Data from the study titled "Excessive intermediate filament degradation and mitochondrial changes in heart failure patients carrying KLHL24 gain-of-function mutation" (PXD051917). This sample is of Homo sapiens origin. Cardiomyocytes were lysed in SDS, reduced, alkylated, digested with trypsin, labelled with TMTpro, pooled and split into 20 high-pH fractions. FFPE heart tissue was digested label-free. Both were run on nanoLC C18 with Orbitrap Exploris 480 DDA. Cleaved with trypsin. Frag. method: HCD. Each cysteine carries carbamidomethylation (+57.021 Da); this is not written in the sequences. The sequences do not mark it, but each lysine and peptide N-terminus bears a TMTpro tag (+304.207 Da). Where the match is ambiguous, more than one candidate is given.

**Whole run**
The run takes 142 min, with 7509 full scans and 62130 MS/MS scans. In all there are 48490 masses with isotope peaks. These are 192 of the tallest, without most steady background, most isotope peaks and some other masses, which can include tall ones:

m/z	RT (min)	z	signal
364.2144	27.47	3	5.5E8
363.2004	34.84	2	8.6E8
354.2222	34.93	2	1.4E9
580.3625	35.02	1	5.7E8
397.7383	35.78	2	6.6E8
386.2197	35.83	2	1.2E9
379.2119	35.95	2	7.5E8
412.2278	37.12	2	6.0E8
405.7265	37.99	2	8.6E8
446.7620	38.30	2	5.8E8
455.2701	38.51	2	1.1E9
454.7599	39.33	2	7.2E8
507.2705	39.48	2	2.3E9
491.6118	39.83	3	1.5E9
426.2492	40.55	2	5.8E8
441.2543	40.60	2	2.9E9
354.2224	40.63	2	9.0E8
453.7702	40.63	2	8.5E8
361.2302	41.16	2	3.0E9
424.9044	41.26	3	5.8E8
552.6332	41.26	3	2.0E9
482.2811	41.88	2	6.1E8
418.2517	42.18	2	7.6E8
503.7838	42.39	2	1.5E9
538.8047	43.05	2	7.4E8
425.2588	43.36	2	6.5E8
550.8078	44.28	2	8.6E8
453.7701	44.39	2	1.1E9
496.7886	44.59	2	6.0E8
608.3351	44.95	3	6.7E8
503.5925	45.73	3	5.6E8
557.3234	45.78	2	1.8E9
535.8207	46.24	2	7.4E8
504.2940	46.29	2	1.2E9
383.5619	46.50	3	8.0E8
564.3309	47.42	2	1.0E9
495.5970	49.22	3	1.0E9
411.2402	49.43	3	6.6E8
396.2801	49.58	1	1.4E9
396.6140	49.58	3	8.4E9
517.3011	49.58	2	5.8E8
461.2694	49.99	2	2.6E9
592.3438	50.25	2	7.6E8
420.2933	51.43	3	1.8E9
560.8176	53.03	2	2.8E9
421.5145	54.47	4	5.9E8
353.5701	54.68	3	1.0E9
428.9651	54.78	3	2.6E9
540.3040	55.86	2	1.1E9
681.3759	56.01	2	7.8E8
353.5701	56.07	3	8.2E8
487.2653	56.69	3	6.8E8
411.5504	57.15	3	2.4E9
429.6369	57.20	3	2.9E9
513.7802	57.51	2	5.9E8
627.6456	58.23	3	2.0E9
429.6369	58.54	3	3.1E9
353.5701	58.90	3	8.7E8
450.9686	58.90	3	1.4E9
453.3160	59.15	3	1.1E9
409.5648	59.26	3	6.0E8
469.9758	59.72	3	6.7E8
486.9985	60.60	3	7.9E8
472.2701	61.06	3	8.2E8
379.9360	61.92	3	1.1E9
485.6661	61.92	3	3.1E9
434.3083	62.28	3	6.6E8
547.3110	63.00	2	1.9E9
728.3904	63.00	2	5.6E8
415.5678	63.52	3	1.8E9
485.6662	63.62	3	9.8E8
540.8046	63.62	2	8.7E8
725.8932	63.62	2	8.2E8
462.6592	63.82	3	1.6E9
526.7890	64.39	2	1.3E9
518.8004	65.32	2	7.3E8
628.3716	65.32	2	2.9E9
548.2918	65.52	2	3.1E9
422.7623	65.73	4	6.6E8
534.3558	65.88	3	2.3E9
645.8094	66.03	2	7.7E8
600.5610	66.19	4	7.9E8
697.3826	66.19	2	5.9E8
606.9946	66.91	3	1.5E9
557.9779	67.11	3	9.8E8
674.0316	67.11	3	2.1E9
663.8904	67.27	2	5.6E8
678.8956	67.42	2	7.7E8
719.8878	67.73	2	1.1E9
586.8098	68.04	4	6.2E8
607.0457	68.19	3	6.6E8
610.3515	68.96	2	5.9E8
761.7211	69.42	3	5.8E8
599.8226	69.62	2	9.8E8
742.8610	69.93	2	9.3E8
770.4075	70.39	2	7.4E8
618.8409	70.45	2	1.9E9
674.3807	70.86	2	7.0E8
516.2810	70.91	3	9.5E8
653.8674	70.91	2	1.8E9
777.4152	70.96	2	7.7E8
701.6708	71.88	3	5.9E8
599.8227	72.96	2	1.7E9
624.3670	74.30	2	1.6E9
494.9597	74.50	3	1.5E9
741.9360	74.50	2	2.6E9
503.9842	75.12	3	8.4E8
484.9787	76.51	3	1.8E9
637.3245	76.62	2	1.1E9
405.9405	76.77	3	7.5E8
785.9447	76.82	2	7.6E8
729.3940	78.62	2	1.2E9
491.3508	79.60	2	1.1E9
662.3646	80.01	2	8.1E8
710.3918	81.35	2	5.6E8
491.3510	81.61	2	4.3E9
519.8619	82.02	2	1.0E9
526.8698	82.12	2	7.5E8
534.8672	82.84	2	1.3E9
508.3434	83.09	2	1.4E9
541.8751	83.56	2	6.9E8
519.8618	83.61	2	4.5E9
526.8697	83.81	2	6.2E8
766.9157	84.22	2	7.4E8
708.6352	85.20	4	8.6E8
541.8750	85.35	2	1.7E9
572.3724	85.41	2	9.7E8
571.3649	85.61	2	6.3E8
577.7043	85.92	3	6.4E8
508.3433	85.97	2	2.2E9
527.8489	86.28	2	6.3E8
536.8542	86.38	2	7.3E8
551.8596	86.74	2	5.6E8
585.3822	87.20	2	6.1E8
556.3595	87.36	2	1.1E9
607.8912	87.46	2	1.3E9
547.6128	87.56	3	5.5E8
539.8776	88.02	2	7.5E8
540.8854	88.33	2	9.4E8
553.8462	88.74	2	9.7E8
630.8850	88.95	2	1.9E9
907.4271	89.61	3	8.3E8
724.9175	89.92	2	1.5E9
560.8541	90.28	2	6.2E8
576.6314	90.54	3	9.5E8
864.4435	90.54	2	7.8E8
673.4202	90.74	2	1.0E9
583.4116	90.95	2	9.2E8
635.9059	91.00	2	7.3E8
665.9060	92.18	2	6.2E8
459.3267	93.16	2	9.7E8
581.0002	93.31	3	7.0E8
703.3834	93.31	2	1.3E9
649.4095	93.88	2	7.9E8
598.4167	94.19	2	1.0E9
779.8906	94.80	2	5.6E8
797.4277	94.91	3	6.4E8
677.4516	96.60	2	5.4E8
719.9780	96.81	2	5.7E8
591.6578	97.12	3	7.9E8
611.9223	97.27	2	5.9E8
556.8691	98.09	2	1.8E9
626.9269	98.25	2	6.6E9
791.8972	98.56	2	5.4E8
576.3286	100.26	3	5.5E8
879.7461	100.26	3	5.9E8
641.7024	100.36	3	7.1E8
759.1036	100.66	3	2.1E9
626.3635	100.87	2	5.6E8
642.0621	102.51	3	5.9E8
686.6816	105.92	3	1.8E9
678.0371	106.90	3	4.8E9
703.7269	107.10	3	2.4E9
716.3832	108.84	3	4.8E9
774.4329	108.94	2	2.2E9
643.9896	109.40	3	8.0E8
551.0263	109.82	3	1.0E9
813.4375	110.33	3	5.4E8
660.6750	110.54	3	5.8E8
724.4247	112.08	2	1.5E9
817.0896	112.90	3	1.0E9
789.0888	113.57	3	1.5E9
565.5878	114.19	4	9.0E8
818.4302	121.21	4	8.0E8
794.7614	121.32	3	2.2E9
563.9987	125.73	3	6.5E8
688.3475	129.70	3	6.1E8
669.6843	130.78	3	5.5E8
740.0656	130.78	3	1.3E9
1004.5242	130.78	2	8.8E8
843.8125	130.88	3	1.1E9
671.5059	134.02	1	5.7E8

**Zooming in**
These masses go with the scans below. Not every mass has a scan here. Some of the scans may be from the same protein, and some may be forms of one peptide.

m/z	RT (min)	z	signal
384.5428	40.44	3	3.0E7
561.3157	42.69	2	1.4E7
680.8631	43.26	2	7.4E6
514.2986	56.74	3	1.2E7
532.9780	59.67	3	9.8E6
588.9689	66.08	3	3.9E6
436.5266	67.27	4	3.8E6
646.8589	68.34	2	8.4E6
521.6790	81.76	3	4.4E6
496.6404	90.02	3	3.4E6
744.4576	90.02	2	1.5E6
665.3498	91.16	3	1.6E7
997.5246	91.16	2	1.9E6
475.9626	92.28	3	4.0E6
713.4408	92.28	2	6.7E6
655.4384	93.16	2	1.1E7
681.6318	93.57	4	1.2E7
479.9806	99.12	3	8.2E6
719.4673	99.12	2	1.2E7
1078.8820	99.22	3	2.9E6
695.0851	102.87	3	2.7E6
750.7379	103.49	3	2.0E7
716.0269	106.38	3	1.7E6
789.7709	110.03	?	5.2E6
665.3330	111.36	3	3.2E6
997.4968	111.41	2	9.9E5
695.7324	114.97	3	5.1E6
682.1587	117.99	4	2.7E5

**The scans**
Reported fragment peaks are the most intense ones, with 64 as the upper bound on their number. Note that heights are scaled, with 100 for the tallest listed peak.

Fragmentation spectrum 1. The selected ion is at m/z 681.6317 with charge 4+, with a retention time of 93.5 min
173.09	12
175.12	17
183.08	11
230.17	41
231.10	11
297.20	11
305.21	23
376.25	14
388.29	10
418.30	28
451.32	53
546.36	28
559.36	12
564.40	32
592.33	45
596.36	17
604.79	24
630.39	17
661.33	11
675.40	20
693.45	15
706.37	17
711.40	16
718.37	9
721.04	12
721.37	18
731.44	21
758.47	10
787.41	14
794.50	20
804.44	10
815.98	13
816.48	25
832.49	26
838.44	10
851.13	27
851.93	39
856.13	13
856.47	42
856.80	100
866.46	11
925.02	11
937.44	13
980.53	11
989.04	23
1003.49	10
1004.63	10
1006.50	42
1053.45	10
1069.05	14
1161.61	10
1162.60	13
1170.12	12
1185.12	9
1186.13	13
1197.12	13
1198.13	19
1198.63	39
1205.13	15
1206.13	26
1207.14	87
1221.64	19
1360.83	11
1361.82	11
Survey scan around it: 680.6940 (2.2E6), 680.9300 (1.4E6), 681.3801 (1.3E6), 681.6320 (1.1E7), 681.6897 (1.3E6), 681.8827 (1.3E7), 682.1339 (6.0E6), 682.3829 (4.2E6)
Rank 1: ATDETDRDIIREPLTELK
Match probability: 99%
Other contenders: none close
Source protein: Microtubule-actin cross-linking factor 1, isoforms 1/2/3/4/5 (MACF1, Q9UPN3)
Assignments: 451.32 = y1, 592.33 = b3, 851.93 = b12-17^2+, 564.40 = y2, 816.48 = y11^2+ iso1, 604.79 = b8^2+, 305.21 = whole tag, 794.50 = y4, 721.37 = b4, 596.36 = y12^3+, 711.40 = y15^3+, 693.45 = y3, 787.41 = b11-17^2+, 376.25 = b1, 815.98 = y11^2+, 937.44 = b6, 661.33 = b9^2+, 1004.63 = y6, 758.47 = y10^2+

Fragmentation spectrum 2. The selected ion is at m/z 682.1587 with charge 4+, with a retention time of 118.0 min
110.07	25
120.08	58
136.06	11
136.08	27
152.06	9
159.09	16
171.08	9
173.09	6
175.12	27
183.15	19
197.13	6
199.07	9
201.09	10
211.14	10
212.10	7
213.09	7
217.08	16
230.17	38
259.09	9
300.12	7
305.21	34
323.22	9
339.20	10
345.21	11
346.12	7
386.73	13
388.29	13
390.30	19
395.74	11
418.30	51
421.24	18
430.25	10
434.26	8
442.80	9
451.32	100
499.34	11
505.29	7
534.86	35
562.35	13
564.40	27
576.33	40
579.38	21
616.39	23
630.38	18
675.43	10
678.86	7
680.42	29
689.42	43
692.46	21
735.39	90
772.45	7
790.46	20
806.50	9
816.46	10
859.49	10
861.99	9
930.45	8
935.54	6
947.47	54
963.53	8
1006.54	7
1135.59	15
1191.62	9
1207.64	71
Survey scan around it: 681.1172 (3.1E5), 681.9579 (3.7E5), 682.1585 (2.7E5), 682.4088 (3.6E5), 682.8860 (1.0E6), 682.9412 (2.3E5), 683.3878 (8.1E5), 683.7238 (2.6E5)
Rank 1: KFIAYQFTDTPLQIK
Match probability: 99%
Other contenders: none close
Source protein: Transcription elongation factor SPT5 (SUPT5H, O00267)
Assignments: 451.32 = y1, 120.08 = immonium F, 534.86 = b4^2+, 305.21 = whole tag, 680.42 = b6^2+, 564.40 = y2, 136.08 = immonium Y, 616.39 = b5^2+, 692.46 = y3, 499.34 = b3^2+, 339.20 = int(PLQ), 675.43 = y3-17, 861.99 = b9^2+, 442.80 = b2^2+

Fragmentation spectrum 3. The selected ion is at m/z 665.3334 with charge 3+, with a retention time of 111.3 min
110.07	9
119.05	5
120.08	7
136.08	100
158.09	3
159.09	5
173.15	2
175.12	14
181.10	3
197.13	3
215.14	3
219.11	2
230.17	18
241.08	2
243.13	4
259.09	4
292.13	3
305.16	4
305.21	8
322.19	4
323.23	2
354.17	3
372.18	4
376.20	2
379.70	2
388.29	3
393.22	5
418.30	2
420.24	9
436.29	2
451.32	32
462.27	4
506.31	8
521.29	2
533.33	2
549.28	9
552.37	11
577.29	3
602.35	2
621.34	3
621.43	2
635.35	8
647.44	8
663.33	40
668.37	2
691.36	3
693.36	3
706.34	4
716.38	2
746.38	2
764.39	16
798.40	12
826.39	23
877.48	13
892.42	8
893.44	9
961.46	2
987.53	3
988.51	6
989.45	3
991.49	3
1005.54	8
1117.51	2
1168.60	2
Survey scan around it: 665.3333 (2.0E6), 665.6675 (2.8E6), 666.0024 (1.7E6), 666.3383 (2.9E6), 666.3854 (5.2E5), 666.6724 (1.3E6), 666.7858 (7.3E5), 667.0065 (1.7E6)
Rank 1: DENYYQLEELAFR
Match probability: 99%
Other contenders: none close
Source protein: Microtubule-actin cross-linking factor 1, isoforms 1/2/3/4/5 (MACF1, Q9UPN3)
Assignments: 136.08 = immonium Y, 663.33 = b3, 826.39 = b4, 764.39 = y6, 175.12 = y1, 877.48 = y7, 798.40 = a4, 420.24 = b1, 549.28 = b2, 305.21 = whole tag, 635.35 = y5, 1005.54 = y8, 506.31 = y4, 120.08 = immonium F, 988.51 = y8-17, 393.22 = y3, 243.13 = int(LE), 305.16 = y2-17, 322.19 = y2, 372.18 = int(LEE), 259.09 = int(EE), 158.09 = y1-17, 989.45 = b5, 292.13 = int(YQ), 215.14 = int(LE-28), 987.53 = y8-18, 354.17 = int(LEE-18), 746.38 = y6-18, 1168.60 = y9, 376.20 = y3-17, 961.46 = a5, 521.29 = a2, 241.08 = int(EE-18), 1117.51 = b6, 219.11 = int(AF)

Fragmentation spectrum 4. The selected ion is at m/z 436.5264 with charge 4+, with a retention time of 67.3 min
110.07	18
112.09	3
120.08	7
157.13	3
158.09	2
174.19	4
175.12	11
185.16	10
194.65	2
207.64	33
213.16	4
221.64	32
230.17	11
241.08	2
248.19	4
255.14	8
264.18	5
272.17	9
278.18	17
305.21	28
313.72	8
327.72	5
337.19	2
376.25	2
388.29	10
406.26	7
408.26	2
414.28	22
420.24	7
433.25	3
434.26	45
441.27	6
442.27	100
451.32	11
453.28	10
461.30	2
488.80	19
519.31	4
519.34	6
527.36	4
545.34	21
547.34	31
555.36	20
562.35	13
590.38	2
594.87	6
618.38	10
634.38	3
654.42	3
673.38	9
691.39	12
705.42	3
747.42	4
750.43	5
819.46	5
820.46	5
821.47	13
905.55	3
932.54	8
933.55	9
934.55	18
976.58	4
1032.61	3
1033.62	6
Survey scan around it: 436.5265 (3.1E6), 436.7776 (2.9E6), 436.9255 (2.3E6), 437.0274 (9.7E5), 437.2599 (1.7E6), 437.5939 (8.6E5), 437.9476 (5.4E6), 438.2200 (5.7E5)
Rank 1: HLVLAGGSKPR
Match probability: 99%
Other contenders: none close
Source protein: Transcription elongation factor SPT5 (SUPT5H, O00267)
Assignments: 442.27 = b1, 221.64 = b1^2+, 305.21 = whole tag, 414.28 = a1, 545.34 = y8^2+, 555.36 = b2, 488.80 = y7^2+, 110.07 = immonium H, 278.18 = b2^2+, 175.12 = y1, 453.28 = y6^2+, 185.16 = int(LV-28), 272.17 = y2, 255.14 = y2-17, 594.87 = y9^2+, 327.72 = b3^2+, 976.58 = y7, 213.16 = int(LV), 527.36 = a2, 654.42 = b3, 112.09 = immonium R-17, 634.38 = int(GGSK), 905.55 = y6, 158.09 = y1-17

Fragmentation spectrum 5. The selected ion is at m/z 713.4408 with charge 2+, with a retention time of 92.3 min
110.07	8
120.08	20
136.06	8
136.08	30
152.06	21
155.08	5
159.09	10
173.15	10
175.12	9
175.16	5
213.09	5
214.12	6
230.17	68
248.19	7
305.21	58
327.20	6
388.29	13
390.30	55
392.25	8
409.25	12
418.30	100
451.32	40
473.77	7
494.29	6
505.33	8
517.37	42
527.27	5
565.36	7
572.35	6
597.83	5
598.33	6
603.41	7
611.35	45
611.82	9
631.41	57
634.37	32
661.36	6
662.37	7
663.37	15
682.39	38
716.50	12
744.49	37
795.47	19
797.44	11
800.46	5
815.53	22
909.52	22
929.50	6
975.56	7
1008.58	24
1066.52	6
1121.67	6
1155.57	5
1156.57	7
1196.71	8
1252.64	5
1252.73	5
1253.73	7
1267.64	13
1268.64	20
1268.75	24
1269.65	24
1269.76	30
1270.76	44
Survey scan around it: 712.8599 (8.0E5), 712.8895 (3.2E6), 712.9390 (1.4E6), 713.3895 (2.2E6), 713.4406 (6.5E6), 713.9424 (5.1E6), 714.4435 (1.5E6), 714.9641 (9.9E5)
Rank 1: IVNLACK
Match probability: 99%
Other contenders: none close
Source protein: Alkyldihydroxyacetonephosphate synthase, peroxisomal (AGPS, O00116)
Assignments: 418.30 = b1, 305.21 = whole tag, 631.41 = b3, 390.30 = a1, 611.35 = y2, 517.37 = b2, 451.32 = y1, 682.39 = y3, 744.49 = b4, 1008.58 = y6, 815.53 = b5, 909.52 = y5, 795.47 = y4, 716.50 = a4, 603.41 = a3, 975.56 = b6, 327.20 = int(VNL), 214.12 = int(VN)

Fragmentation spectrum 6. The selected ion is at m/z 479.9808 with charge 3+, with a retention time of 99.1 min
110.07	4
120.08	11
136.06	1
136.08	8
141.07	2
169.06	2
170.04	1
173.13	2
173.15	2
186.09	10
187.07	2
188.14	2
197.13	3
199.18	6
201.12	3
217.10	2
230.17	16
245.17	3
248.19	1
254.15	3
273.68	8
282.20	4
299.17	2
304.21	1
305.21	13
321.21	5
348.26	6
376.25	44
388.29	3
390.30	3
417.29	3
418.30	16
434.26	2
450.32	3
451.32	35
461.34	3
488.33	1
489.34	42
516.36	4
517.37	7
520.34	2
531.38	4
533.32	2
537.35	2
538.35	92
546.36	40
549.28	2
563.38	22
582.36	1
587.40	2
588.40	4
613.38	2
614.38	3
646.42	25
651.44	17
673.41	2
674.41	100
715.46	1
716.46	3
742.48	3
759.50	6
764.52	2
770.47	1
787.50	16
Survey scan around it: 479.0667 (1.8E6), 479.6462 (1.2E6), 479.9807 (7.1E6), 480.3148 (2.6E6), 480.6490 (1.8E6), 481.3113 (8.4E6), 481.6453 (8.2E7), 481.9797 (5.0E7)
Rank 1: ALGQLISK
Match probability: 99%
Other contenders: none close
Source protein: GPI-anchor transamidase component PIGT (PIGT, Q969N2)
Assignments: 674.41 = b4, 538.35 = y2, 376.25 = b1, 489.34 = b2, 546.36 = b3, 451.32 = y1, 646.42 = a4, 651.44 = y3, 787.50 = b5, 305.21 = whole tag, 186.09 = int(GQ), 348.26 = a1, 759.50 = a5, 461.34 = a2, 201.12 = int(IS), 299.17 = int(LGQ), 520.34 = y2-18, 764.52 = y4, 173.13 = int(IS-28), 770.47 = b5-17

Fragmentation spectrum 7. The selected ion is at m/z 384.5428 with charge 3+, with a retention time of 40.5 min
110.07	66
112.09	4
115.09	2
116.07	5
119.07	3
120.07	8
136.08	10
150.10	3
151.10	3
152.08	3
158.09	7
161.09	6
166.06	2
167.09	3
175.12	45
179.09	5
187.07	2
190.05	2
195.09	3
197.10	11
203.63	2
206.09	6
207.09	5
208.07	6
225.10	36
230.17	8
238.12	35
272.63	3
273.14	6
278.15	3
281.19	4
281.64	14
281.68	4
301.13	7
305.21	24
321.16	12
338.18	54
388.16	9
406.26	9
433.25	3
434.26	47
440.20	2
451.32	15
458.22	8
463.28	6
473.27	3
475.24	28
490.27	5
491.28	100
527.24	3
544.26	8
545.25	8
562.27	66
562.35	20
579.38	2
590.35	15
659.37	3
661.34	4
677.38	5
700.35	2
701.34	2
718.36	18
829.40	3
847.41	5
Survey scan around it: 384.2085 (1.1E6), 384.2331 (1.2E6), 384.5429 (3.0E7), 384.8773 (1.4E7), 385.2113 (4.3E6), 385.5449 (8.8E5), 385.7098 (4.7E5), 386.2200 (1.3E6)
Rank 1: EGVSHYR
Match probability: 99%
Other contenders: none close
Source protein: GPI-anchor transamidase component PIGT (PIGT, Q969N2)
Assignments: 491.28 = b2, 110.07 = immonium H, 562.27 = y4, 338.18 = y2, 434.26 = b1, 175.12 = y1, 225.10 = int(SH), 238.12 = y3^2+, 475.24 = y3, 305.21 = whole tag, 562.35 = a3, 718.36 = y6, 590.35 = b3, 281.64 = y4^2+, 321.16 = y2-17, 197.10 = int(SH-28), 136.08 = immonium Y, 388.16 = int(SHY), 406.26 = a1, 458.22 = y3-17, 544.26 = y4-18, 545.25 = y4-17, 158.09 = y1-17, 301.13 = int(HY), 273.14 = int(HY-28), 463.28 = a2, 677.38 = b4, 207.09 = int(SH-18), 661.34 = y5, 112.09 = immonium R-17, 659.37 = b4-18, 473.27 = b2-18, 272.63 = y4-18^2+, 701.34 = y6-17, 700.35 = y6-18

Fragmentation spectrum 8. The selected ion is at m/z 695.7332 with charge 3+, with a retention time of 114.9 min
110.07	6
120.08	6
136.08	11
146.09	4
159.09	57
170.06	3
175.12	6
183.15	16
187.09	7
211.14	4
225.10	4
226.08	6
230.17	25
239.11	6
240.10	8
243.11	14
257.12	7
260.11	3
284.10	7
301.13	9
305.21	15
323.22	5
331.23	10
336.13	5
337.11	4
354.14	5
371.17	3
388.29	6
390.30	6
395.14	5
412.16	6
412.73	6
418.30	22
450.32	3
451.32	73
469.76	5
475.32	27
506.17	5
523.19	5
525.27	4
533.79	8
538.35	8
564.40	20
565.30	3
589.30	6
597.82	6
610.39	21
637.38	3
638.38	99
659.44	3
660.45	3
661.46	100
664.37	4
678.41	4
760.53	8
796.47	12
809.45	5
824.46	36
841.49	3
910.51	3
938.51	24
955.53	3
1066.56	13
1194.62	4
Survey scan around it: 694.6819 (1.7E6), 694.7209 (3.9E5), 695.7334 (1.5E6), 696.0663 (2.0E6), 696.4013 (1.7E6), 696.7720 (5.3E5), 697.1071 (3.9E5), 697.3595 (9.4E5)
Rank 1: LGYWNQQMVPIK
Match probability: 99%
Other contenders: none close
Source protein: Transcription elongation factor SPT5 (SUPT5H, O00267)
Assignments: 661.46 = y3, 638.38 = b3, 451.32 = y1, 159.09 = immonium W, 824.46 = b4, 475.32 = b2, 938.51 = b5, 418.30 = b1, 610.39 = a3, 564.40 = y2, 183.15 = int(PI-28), 305.21 = whole tag, 243.11 = int(NQ), 1066.56 = b6, 796.47 = a4, 136.08 = immonium Y, 331.23 = y3^2+, 301.13 = int(WN), 760.53 = y4, 257.12 = int(QQ), 390.30 = a1, 1194.62 = b7, 211.14 = int(PI), 910.51 = a5, 371.17 = int(NQQ), 260.11 = int(QM)

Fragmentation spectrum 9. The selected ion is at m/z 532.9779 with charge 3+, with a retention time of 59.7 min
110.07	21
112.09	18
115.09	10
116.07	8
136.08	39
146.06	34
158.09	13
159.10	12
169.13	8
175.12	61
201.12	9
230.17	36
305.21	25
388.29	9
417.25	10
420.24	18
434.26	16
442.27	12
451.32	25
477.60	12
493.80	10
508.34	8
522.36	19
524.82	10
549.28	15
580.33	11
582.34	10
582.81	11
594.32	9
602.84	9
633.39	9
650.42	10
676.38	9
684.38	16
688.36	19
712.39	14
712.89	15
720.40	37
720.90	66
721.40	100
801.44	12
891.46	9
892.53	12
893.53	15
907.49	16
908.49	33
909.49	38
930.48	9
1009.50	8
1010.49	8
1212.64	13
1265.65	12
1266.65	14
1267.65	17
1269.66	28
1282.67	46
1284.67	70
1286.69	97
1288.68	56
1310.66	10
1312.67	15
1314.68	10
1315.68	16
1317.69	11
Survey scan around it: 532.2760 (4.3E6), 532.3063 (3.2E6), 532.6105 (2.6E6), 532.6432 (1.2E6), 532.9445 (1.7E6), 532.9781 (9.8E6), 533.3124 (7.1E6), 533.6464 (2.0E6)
Rank 1: EDRLEQAK
Match probability: 90%
Other contenders: none close
Source protein: Stimulator of interferon genes protein (STING1, Q86WV6)
Assignments: 305.21 = whole tag, 451.32 = y1, 688.36 = b3-17, 522.36 = y2, 112.09 = immonium R-17, 434.26 = b1, 549.28 = b2, 801.44 = b4-17, 582.34 = y7^2+, 650.42 = y3, 524.82 = y6^2+, 930.48 = b5-17, 633.39 = y3-17

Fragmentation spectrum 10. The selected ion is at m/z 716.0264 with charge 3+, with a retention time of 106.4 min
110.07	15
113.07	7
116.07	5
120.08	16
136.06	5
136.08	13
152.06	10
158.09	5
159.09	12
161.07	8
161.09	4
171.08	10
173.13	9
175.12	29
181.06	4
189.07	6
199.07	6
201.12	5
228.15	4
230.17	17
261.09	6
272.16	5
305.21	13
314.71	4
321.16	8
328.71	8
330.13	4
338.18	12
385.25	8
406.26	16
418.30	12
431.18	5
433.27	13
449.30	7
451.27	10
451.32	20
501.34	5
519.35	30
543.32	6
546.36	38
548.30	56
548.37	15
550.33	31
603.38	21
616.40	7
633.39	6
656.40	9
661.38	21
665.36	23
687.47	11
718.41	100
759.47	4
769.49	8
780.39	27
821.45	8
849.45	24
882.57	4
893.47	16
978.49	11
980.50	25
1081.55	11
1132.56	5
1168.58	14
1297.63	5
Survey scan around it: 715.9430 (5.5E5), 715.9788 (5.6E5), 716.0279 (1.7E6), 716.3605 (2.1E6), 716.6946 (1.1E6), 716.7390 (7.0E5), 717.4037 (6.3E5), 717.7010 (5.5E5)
Rank 1: QDLGMESTSLDDVLYR
Match probability: 99%
Other contenders: none close
Source protein: Leucine-rich repeat-containing protein 75A (LRRC75A, Q8NAA5)
Assignments: 718.41 = b4, 548.30 = b2, 550.33 = y4, 175.12 = y1, 780.39 = y6, 980.50 = y8, 849.45 = b5, 665.36 = y5, 661.38 = b3, 893.47 = y7, 1168.58 = y10, 433.27 = b1, 136.08 = immonium Y, 305.21 = whole tag, 338.18 = y2, 978.49 = b6, 1081.55 = y9, 451.27 = y3, 173.13 = int(SL-28), 821.45 = a5, 161.07 = int(GM-28), 321.16 = y2-17, 189.07 = int(GM), 261.09 = int(ME), 633.39 = a3, 201.12 = int(SL), 431.18 = int(SLDD), 158.09 = y1-17, 1297.63 = y11, 330.13 = int(DDV)

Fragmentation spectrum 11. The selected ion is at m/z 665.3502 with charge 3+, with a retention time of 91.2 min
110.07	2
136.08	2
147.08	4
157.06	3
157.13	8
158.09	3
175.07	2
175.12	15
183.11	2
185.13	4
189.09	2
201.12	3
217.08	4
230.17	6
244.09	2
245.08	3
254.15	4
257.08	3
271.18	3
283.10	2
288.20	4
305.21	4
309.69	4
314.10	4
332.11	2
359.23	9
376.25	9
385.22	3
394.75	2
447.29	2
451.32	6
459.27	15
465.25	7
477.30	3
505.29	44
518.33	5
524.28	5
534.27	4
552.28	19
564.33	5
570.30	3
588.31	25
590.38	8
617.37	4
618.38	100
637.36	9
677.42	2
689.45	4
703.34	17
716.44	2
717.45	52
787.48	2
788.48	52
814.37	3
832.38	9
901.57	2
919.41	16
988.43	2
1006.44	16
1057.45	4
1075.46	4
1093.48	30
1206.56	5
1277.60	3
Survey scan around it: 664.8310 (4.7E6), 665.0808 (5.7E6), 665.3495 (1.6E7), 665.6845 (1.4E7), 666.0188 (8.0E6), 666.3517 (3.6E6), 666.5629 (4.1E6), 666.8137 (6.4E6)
Rank 1: AELVAISSSEDEGNLR
Match probability: 99%
Other contenders: none close
Source protein: Microtubule-actin cross-linking factor 1, isoforms 1/2/3/4/5 (MACF1, Q9UPN3)
Assignments: 618.38 = b3, 717.45 = b4, 788.48 = b5, 505.29 = b2, 1093.48 = y10, 588.31 = y5, 703.34 = y6, 1006.44 = y9, 919.41 = y8, 175.12 = y1, 459.27 = y4, 376.25 = b1, 832.38 = y7, 157.13 = int(AI-28), 590.38 = a3, 1206.56 = y11, 314.10 = int(SED-18), 185.13 = int(AI), 689.45 = a4, 1075.46 = y10-18, 288.20 = y2, 147.08 = int(SS-28), 305.21 = whole tag, 217.08 = int(SE), 570.30 = y5-18, 1277.60 = y12, 201.12 = int(IS), 814.37 = y7-18, 477.30 = a2, 158.09 = y1-17, 157.06 = int(SS-18), 271.18 = y2-17, 245.08 = int(ED), 385.22 = y3-17, 189.09 = int(SE-28), 332.11 = int(SED), 901.57 = b6, 183.11 = int(IS-18), 988.43 = y9-18, 175.07 = int(SS)

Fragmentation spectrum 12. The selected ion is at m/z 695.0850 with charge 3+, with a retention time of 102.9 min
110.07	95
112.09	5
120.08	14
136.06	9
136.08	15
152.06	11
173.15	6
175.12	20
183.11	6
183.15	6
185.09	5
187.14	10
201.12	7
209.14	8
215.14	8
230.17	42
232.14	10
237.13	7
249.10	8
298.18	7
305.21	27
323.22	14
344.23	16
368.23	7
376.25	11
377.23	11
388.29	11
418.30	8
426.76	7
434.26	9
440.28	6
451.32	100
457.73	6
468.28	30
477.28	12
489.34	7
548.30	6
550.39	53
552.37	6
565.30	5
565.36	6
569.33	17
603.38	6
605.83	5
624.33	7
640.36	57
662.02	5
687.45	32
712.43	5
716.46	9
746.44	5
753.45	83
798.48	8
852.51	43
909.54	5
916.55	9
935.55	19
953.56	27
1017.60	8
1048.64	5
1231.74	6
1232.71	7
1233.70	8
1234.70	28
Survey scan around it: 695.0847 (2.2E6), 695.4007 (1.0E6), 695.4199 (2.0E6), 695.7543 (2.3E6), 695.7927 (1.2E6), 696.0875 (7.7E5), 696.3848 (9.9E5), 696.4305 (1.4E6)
Rank 1: YTALVTLTTQHVK
Match probability: 99%
Other contenders: none close
Source protein: Microtubule-actin cross-linking factor 1, isoforms 1/2/3/4/5 (MACF1, Q9UPN3)
Assignments: 451.32 = y1, 110.07 = immonium H, 753.45 = b4, 640.36 = b3, 550.39 = y2, 852.51 = b5, 687.45 = y3, 468.28 = b1, 953.56 = b6, 305.21 = whole tag, 935.55 = b6-18, 569.33 = b2, 344.23 = y3^2+, 136.08 = immonium Y, 187.14 = int(TL-28), 916.55 = y5, 798.48 = y4-17, 209.14 = int(HV-28), 1017.60 = y6, 215.14 = int(TL), 201.12 = int(VT), 237.13 = int(HV), 183.11 = int(VT-18), 1231.74 = y8, 440.28 = a1, 1048.64 = b7-18

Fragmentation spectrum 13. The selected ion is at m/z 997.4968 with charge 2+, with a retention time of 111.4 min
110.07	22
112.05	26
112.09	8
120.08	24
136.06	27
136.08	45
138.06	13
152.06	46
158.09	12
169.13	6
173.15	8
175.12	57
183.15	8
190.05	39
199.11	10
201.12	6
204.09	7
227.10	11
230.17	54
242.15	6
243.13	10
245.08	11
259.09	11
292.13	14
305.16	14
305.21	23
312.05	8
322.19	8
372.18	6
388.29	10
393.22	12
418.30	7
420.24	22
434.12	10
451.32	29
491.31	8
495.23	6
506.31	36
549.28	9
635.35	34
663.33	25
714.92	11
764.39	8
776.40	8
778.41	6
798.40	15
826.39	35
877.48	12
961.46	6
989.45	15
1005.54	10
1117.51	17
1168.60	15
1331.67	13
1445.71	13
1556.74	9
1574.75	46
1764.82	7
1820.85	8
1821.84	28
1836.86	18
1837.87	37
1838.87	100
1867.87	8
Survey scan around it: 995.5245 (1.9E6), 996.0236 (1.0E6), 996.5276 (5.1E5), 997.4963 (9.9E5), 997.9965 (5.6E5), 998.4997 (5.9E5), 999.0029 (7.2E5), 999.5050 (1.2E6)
The same neutral mass as scan 3, at another charge and at about the same time. The peaks in common include scan 3's y2, y3, y4, y5, y6, y7, y8 and y9.
Rank 1: DENYYQLEELAFR
Match probability: 99%
Other contenders: none close
Source protein: Microtubule-actin cross-linking factor 1, isoforms 1/2/3/4/5 (MACF1, Q9UPN3)
Assignments: 175.12 = y1, 1574.75 = y12, 136.08 = immonium Y, 506.31 = y4, 826.39 = b4, 635.35 = y5, 663.33 = b3, 120.08 = immonium F, 305.21 = whole tag, 420.24 = b1, 1117.51 = b6, 989.45 = b5, 1168.60 = y9, 798.40 = a4, 305.16 = y2-17, 292.13 = int(YQ), 1445.71 = y11, 1331.67 = y10, 393.22 = y3, 158.09 = y1-17, 877.48 = y7, 259.09 = int(EE), 1005.54 = y8, 243.13 = int(LE), 549.28 = b2, 1556.74 = y12-18, 322.19 = y2, 764.39 = y6, 112.09 = immonium R-17, 242.15 = int(QL), 372.18 = int(LEE), 961.46 = a5

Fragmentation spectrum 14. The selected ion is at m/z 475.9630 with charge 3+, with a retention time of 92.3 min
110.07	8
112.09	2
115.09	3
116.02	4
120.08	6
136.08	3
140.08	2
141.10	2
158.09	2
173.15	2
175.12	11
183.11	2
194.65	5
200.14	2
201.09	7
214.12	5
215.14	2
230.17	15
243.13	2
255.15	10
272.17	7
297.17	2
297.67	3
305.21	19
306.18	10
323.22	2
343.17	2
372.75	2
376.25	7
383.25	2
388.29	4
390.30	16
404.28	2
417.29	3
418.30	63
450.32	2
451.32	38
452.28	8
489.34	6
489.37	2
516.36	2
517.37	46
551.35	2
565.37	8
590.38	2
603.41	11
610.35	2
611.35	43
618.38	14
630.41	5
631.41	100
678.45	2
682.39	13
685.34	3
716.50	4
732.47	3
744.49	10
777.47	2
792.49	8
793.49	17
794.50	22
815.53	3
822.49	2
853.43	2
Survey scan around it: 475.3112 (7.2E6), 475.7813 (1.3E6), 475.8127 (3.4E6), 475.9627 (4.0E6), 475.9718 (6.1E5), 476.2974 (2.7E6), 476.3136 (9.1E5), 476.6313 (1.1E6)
Same neutral mass as scan 5, at another charge and at about the same time. Shared peaks include that scan's b1, b2, b3, b4, b5, y1, y2 and y3.
Rank 1: IVNLACK
Match probability: 99%
Other contenders: none close
Source protein: Alkyldihydroxyacetonephosphate synthase, peroxisomal (AGPS, O00116)
Assignments: 631.41 = b3, 418.30 = b1, 517.37 = b2, 611.35 = y2, 451.32 = y1, 305.21 = whole tag, 390.30 = a1, 682.39 = y3, 603.41 = a3, 744.49 = b4, 306.18 = y2^2+, 214.12 = int(VN), 716.50 = a4, 297.67 = y2-17^2+, 815.53 = b5, 489.37 = a2

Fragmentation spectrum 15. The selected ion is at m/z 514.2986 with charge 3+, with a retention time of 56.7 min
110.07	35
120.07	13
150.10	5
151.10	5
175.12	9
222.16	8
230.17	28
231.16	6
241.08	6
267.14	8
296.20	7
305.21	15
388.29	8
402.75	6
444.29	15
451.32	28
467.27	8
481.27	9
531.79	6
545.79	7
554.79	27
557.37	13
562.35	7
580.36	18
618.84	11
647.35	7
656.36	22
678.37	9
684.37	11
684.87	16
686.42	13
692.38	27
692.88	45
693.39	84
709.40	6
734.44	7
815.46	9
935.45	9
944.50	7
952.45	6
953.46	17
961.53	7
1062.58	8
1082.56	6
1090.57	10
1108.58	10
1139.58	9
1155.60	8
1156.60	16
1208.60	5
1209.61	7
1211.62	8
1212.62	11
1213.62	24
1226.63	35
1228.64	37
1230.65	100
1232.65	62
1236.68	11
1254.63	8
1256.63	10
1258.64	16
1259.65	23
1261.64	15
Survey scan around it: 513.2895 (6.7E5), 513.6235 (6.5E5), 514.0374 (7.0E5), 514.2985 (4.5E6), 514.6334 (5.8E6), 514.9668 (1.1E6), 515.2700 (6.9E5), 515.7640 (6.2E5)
Rank 1: RLEEEEK
Match probability: 60%
Other contenders: RIEEEEK - 35%
Source protein: Microtubule-actin cross-linking factor 1, isoforms 1/2/3/4/5 (MACF1, Q9UPN3) (or a close relative)
Assignments (first sequence): 451.32 = y1, 692.38 = y3-17, 580.36 = y2, 305.21 = whole tag, 557.37 = b2-17, 686.42 = b3-17, 1090.57 = b6, 815.46 = b4-17, 481.27 = b5^2+, 1062.58 = a6, 961.53 = b5, 545.79 = b6^2+, 562.35 = y2-18, 944.50 = b5-17, 709.40 = y3, 531.79 = y6-18^2+, 231.16 = b1^2+

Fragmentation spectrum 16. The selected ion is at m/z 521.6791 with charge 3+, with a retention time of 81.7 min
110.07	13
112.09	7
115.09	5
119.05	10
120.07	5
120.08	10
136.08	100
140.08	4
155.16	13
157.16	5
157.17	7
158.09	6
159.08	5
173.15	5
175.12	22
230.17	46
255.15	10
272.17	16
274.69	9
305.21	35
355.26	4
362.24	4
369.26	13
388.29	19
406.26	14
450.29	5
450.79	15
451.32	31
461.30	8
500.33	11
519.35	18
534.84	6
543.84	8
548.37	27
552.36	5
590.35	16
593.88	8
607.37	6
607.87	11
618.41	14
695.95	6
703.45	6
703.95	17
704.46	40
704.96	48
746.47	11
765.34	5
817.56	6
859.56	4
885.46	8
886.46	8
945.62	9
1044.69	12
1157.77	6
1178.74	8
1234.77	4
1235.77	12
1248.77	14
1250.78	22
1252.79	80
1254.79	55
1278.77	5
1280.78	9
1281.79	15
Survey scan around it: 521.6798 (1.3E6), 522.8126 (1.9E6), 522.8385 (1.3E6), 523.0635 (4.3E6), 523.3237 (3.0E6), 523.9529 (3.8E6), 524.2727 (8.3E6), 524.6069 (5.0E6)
Rank 1: TIVQLKPR
Match probability: 99%
Other contenders: none close
Source protein: Microtubule-actin cross-linking factor 1, isoforms 1/2/3/4/5 (MACF1, Q9UPN3)
Assignments: 305.21 = whole tag, 175.12 = y1, 519.35 = b2, 272.17 = y2, 618.41 = b3, 406.26 = b1, 1044.69 = y6, 746.47 = b4, 255.15 = y2-17, 945.62 = y5, 112.09 = immonium R-17, 1157.77 = y7, 817.56 = y4, 158.09 = y1-17, 859.56 = b5

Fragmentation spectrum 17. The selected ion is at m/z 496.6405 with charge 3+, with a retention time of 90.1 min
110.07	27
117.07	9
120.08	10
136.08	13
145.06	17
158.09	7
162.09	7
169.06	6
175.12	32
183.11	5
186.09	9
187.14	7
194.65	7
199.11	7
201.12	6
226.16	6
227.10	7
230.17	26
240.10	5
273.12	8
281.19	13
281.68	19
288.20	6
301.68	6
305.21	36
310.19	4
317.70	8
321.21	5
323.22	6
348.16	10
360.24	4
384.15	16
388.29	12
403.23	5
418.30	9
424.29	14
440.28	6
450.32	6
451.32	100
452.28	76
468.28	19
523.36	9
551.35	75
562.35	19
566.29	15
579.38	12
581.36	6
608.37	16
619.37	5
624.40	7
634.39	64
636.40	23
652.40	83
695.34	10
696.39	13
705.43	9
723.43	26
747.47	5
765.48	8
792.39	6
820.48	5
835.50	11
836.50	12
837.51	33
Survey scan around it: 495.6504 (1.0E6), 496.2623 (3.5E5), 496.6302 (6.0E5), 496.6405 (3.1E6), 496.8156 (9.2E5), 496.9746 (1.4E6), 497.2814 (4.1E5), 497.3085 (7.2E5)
Rank 1: FVTISGQK
Match probability: 99%
Other contenders: none close
Source protein: Microtubule-actin cross-linking factor 1, isoforms 1/2/3/4/5 (MACF1, Q9UPN3)
Assignments: 451.32 = y1, 652.40 = b3, 452.28 = b1, 551.35 = b2, 634.39 = b3-18, 305.21 = whole tag, 723.43 = y4, 636.40 = y3, 281.68 = y2-17^2+, 562.35 = y2-17, 145.06 = int(SG), 424.29 = a1, 579.38 = y2, 120.08 = immonium F, 117.07 = int(SG-28), 705.43 = y4-18, 186.09 = int(GQ), 523.36 = a2, 273.12 = int(SGQ), 765.48 = b4, 158.09 = int(GQ-28), 624.40 = a3, 226.16 = y1^2+, 201.12 = int(VT), 619.37 = y3-17, 747.47 = b4-18, 183.11 = int(VT-18), 310.19 = y3-17^2+
Likely co-fragmented peptide: YLDPEYIDR/3 at m/z 496.59, with 175.12 = y1, 403.23 = y3, 566.29 = y4, 581.36 = b2, 695.34 = y5, 696.39 = b3, 792.39 = y6

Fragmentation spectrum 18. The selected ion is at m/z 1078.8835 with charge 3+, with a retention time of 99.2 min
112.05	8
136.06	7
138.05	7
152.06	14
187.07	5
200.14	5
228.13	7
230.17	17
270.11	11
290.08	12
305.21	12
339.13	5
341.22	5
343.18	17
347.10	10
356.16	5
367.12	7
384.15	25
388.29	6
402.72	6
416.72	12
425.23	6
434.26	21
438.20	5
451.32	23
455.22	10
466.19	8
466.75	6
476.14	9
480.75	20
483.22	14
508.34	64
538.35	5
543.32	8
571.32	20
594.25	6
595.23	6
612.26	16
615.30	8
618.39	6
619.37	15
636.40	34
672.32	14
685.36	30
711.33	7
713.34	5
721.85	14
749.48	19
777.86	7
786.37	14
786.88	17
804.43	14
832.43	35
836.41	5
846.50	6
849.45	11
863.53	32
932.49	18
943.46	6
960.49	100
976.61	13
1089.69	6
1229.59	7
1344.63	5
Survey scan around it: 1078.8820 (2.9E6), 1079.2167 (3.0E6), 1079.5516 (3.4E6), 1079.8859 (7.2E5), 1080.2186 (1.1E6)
Rank 1: EHNFQPGDNVEVCEGELINLQGK
Match probability: 99%
Other contenders: none close
Source protein: Transcription elongation factor SPT5 (SUPT5H, O00267)
Assignments: 960.49 = b5, 508.34 = y2, 832.43 = b4, 636.40 = y3, 863.53 = y5, 685.36 = b3, 384.15 = int(PGDN), 451.32 = y1, 434.26 = b1, 571.32 = b2, 480.75 = b5^2+, 749.48 = y4, 932.49 = a5, 343.18 = b3^2+, 786.88 = b11^2+ iso1, 612.26 = int(PGDNVE), 619.37 = y3-17, 804.43 = a4, 721.85 = b10^2+, 483.22 = int(PGDNV), 672.32 = b9^2+, 786.37 = b11^2+, 976.61 = y6, 305.21 = whole tag, 290.08 = int(CE), 416.72 = b4^2+, 270.11 = int(PGD), 347.10 = int(CEG), 476.14 = int(CEGE), 615.30 = b8^2+, 543.32 = a2, 228.13 = int(IN), 777.86 = b11-17^2+, 1229.59 = b8, 618.39 = y3-18, 943.46 = b5-17, 846.50 = y5-17, 1089.69 = y7, 200.14 = int(IN-28), 341.22 = int(LIN), 713.34 = b10-17^2+, 187.07 = int(EG)

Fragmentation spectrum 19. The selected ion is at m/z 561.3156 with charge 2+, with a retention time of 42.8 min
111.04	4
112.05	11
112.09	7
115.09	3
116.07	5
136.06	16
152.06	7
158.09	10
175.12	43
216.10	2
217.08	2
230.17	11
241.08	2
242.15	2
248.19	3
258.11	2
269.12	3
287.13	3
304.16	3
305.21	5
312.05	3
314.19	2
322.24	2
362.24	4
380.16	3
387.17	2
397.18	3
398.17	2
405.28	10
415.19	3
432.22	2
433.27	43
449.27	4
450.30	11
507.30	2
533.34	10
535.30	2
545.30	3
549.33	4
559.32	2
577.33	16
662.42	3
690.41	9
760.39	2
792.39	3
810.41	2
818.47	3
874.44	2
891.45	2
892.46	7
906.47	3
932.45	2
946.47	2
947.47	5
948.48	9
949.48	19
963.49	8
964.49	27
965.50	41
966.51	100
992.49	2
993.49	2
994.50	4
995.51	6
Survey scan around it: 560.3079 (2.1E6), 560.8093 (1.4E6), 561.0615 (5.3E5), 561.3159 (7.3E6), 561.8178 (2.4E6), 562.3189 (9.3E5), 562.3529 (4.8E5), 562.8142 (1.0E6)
Rank 1: GSQLQER
Match probability: 99%
Other contenders: none close
Source protein: Microtubule-actin cross-linking factor 1, isoforms 1/2/3/4/5 (MACF1, Q9UPN3)
Assignments: 175.12 = y1, 577.33 = b3, 158.09 = y1-17, 690.41 = b4, 112.09 = immonium R-17, 305.21 = whole tag, 362.24 = b1, 449.27 = b2, 549.33 = a3, 304.16 = y2, 662.42 = a4, 415.19 = y3-17, 818.47 = b5, 287.13 = y2-17, 545.30 = y4, 432.22 = y3, 760.39 = y6, 559.32 = b3-18

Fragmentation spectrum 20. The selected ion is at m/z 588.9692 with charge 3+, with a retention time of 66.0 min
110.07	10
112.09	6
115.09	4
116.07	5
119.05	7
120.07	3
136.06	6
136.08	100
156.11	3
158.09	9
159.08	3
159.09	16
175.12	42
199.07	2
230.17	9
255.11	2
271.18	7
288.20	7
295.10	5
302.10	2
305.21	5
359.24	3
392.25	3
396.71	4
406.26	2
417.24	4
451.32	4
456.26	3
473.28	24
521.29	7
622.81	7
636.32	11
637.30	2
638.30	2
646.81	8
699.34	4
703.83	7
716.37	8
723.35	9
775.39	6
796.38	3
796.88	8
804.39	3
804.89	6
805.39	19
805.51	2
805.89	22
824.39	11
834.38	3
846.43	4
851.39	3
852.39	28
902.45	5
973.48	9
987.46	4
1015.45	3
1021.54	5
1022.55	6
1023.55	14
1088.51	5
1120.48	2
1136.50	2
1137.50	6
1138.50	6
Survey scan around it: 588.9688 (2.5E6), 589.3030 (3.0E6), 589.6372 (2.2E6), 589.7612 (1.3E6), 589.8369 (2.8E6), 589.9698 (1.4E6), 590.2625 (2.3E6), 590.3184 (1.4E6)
Rank 1: TDRDAWQDNALR
Match probability: 99%
Other contenders: none close
Source protein: Microtubule-actin cross-linking factor 1, isoforms 1/2/3/4/5 (MACF1, Q9UPN3)
Assignments: 175.12 = y1, 473.28 = y4, 159.09 = immonium W, 973.48 = y8, 158.09 = y1-17, 646.81 = b8^2+, 716.37 = y6, 288.20 = y2, 622.81 = y10^2+, 521.29 = b2, 703.83 = b9^2+, 271.18 = y2-17, 775.39 = b4-17, 112.09 = immonium R-17, 902.45 = y7, 305.21 = whole tag, 1088.51 = y9, 846.43 = b5-17, 699.34 = y6-17, 396.71 = b4^2+, 456.26 = y4-17, 359.24 = y3, 638.30 = b8-17^2+, 406.26 = b1

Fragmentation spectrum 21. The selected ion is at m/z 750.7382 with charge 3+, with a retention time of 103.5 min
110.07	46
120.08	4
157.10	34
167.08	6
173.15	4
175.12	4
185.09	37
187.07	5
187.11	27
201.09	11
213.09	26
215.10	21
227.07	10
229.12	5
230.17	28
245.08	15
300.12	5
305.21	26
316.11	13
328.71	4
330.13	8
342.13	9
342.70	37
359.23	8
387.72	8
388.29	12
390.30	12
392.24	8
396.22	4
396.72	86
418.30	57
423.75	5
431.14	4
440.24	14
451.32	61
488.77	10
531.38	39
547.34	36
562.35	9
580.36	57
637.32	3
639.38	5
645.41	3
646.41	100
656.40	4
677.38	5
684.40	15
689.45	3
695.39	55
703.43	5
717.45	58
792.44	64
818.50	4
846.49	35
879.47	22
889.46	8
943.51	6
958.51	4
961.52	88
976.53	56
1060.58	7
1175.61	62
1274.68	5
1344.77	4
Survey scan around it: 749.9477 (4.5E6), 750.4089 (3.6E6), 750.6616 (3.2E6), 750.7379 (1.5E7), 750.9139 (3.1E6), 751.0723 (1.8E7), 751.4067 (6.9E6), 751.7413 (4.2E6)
Rank 1: LLDAEDVDVPSPDEK
Match probability: 99%
Other contenders: none close
Source protein: Microtubule-actin cross-linking factor 1, isoforms 1/2/3/4/5 (MACF1, Q9UPN3)
Assignments: 646.41 = b3, 961.52 = b6, 396.72 = y4^2+, 792.44 = y4, 1175.61 = b8, 451.32 = y1, 717.45 = b4, 418.30 = b1, 580.36 = y2, 976.53 = y6, 695.39 = y3, 531.38 = b2, 185.09 = int(PS), 846.49 = b5, 157.10 = int(PS-28), 187.11 = int(DV-28), 305.21 = whole tag, 213.09 = int(PD), 879.47 = y5, 215.10 = int(DV), 245.08 = int(ED), 440.24 = y5^2+, 316.11 = int(DAE), 390.30 = a1, 201.09 = int(AE), 227.07 = int(ED-18), 488.77 = y6^2+, 562.35 = y2-18, 342.13 = int(PDE), 330.13 = int(DVD), 387.72 = y4-18^2+, 1060.58 = b7, 167.08 = int(PS-18), 943.51 = b6-18, 187.07 = int(DA), 677.38 = y3-18, 300.12 = int(SPD), 1274.68 = b9, 229.12 = int(LD), 958.51 = y6-18, 431.14 = int(DAED), 818.50 = a5, 689.45 = a4

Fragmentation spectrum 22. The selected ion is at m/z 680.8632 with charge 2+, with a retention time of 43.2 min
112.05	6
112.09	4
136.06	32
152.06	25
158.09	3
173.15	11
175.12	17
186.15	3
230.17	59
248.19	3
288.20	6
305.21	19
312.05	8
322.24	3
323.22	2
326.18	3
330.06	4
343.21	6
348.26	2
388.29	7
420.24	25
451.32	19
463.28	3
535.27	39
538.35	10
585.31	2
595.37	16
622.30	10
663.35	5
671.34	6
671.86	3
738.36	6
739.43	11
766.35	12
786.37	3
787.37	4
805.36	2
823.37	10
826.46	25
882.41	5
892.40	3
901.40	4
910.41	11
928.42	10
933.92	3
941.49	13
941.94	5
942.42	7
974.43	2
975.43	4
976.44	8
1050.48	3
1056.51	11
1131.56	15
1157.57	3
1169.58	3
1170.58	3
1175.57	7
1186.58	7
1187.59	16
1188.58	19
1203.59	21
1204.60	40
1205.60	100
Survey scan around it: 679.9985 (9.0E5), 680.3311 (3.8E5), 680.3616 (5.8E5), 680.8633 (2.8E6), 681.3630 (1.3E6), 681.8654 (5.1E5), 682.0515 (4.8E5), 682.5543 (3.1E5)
Rank 1: DDSGSGSK
Match probability: 99%
Other contenders: none close
Source protein: Microtubule-actin cross-linking factor 1, isoforms 1/2/3/4/5 (MACF1, Q9UPN3)
Assignments: 535.27 = b2, 420.24 = b1, 826.46 = y6, 305.21 = whole tag, 451.32 = y1, 595.37 = y3, 941.49 = y7, 766.35 = b5, 739.43 = y5, 910.41 = b7, 622.30 = b3, 538.35 = y2, 823.37 = b6, 738.36 = a5, 882.41 = a7, 671.86 = precursor-18^2+, 892.40 = b7-18, 805.36 = b6-18

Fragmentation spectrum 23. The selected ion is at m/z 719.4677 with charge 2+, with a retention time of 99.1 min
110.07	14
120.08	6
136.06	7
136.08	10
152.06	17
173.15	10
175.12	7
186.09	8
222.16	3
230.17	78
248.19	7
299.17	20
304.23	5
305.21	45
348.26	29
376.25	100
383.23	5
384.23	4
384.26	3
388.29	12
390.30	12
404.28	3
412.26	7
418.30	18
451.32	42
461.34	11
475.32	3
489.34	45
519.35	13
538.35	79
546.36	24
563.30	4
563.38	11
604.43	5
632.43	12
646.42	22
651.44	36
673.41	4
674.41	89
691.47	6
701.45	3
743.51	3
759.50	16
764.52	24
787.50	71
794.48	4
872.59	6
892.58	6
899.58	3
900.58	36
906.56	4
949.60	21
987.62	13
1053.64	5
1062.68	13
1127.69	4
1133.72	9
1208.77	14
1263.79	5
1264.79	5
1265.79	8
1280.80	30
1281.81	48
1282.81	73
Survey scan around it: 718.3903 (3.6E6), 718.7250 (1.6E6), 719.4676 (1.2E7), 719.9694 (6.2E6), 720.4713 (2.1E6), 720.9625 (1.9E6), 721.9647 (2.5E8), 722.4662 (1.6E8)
Same neutral mass as scan 6, in a different charge state and at about the same time. The peaks in common include scan 6's b2, b3, b4, b5, y1, y2, y3 and y4.
Rank 1: ALGQLISK
Match probability: 99%
Other contenders: none close
Source protein: GPI-anchor transamidase component PIGT (PIGT, Q969N2)
Assignments: 376.25 = b1, 674.41 = b4, 538.35 = y2, 787.50 = b5, 489.34 = b2, 305.21 = whole tag, 451.32 = y1, 900.58 = b6, 651.44 = y3, 348.26 = a1, 546.36 = b3, 764.52 = y4, 646.42 = a4, 949.60 = y6, 299.17 = int(LGQ), 759.50 = a5, 987.62 = b7, 1062.68 = y7, 461.34 = a2, 186.09 = int(GQ), 412.26 = int(LGQL), 892.58 = y5, 872.59 = a6

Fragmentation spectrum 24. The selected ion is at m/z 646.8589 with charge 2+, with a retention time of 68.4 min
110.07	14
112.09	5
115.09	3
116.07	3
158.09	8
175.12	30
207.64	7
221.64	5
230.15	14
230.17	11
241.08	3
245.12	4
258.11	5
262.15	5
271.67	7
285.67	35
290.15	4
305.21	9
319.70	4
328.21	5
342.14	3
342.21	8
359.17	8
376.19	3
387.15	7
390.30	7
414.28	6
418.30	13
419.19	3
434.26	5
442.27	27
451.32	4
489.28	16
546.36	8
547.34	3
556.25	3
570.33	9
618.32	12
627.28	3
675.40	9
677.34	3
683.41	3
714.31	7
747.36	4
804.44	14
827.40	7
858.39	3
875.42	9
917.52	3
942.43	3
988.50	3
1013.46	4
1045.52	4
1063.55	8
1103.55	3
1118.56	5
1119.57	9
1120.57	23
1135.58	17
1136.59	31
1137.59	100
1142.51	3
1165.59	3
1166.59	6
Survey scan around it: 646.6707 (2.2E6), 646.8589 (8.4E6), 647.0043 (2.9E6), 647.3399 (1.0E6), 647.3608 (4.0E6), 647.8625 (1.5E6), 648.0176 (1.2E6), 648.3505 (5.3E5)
Rank 1: IQEELNSR
Match probability: 99%
Other contenders: none close
Source protein: Microtubule-actin cross-linking factor 1, isoforms 1/2/3/4/5 (MACF1, Q9UPN3)
Assignments: 175.12 = y1, 489.28 = y4, 804.44 = b4, 418.30 = b1, 618.32 = y5, 305.21 = whole tag, 675.40 = b3, 875.42 = y7, 158.09 = y1-17, 546.36 = b2, 359.17 = y3-17, 387.15 = int(QEE), 390.30 = a1, 262.15 = y2, 112.09 = immonium R-17, 747.36 = y6, 245.12 = y2-17, 376.19 = y3, 858.39 = y7-17, 917.52 = b5
Likely co-fragmented peptide: HQLLEADISAHEDR/3 at m/z 646.67, with 290.15 = y2, 419.19 = y3, 556.25 = y4, 570.33 = b2, 627.28 = y5, 683.41 = b3, 714.31 = y6, 827.40 = y7, 942.43 = y8, 1013.46 = y9, 1142.51 = y10

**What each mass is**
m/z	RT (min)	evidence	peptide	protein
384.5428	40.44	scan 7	EGVSHYR	PIGT
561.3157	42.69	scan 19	GSQLQER	MACF1
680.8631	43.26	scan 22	DDSGSGSK	MACF1
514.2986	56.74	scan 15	RLEEEEK (I or L uncertain)	MACF1 (or a close relative)
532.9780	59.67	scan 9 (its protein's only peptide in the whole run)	EDRLEQAK	STING1 (rests on one peptide)
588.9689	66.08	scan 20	TDRDAWQDNALR	MACF1
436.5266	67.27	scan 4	HLVLAGGSKPR	SUPT5H
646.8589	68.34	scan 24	IQEELNSR	MACF1
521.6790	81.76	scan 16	TIVQLKPR	MACF1
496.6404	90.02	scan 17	FVTISGQK	MACF1
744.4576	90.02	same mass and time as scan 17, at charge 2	FVTISGQK	MACF1
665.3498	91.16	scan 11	AELVAISSSEDEGNLR	MACF1
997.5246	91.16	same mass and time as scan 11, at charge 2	AELVAISSSEDEGNLR	MACF1
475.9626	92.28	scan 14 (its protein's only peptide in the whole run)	IVNLACK	AGPS (rests on one peptide)
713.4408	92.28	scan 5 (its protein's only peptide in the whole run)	IVNLACK	AGPS (rests on one peptide)
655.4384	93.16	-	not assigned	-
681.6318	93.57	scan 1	ATDETDRDIIREPLTELK	MACF1
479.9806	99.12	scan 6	ALGQLISK	PIGT
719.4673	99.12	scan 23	ALGQLISK	PIGT
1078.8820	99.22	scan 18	EHNFQPGDNVEVCEGELINLQGK	SUPT5H
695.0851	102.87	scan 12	YTALVTLTTQHVK	MACF1
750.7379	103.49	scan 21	LLDAEDVDVPSPDEK	MACF1
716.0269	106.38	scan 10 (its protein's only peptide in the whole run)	QDLGMESTSLDDVLYR	LRRC75A (rests on one peptide)
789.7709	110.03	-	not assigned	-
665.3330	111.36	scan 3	DENYYQLEELAFR	MACF1
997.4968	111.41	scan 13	DENYYQLEELAFR	MACF1
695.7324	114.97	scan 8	LGYWNQQMVPIK	SUPT5H
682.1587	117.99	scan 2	KFIAYQFTDTPLQIK	SUPT5H

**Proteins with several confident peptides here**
- Scans 1, 3, 11, 12, 13, 15, 16, 17, 19, 20, 21, 22 and 24: 12 peptides of Microtubule-actin cross-linking factor 1, isoforms 1/2/3/4/5 (MACF1, Q9UPN3). These scans cover residues 270-284, 496-508, 572-587, 854-861, 1079-1090, 1249-1255, 1392-1404, 1412-1418, 3941-3948, 4550-4557, 6184-6201 and 6404-6411 of its 7388 residues. 1 of the peptides could also come from a close relative.
- Scans 2, 4, 8 and 18: 4 peptides of Transcription elongation factor SPT5 (SUPT5H, O00267). These scans cover residues 199-213, 247-258, 417-439 and 642-652 of its 1087 residues.
- Scans 6, 7 and 23: 2 peptides of GPI-anchor transamidase component PIGT (PIGT, Q969N2). These scans cover residues 61-67 and 72-79 of its 578 residues.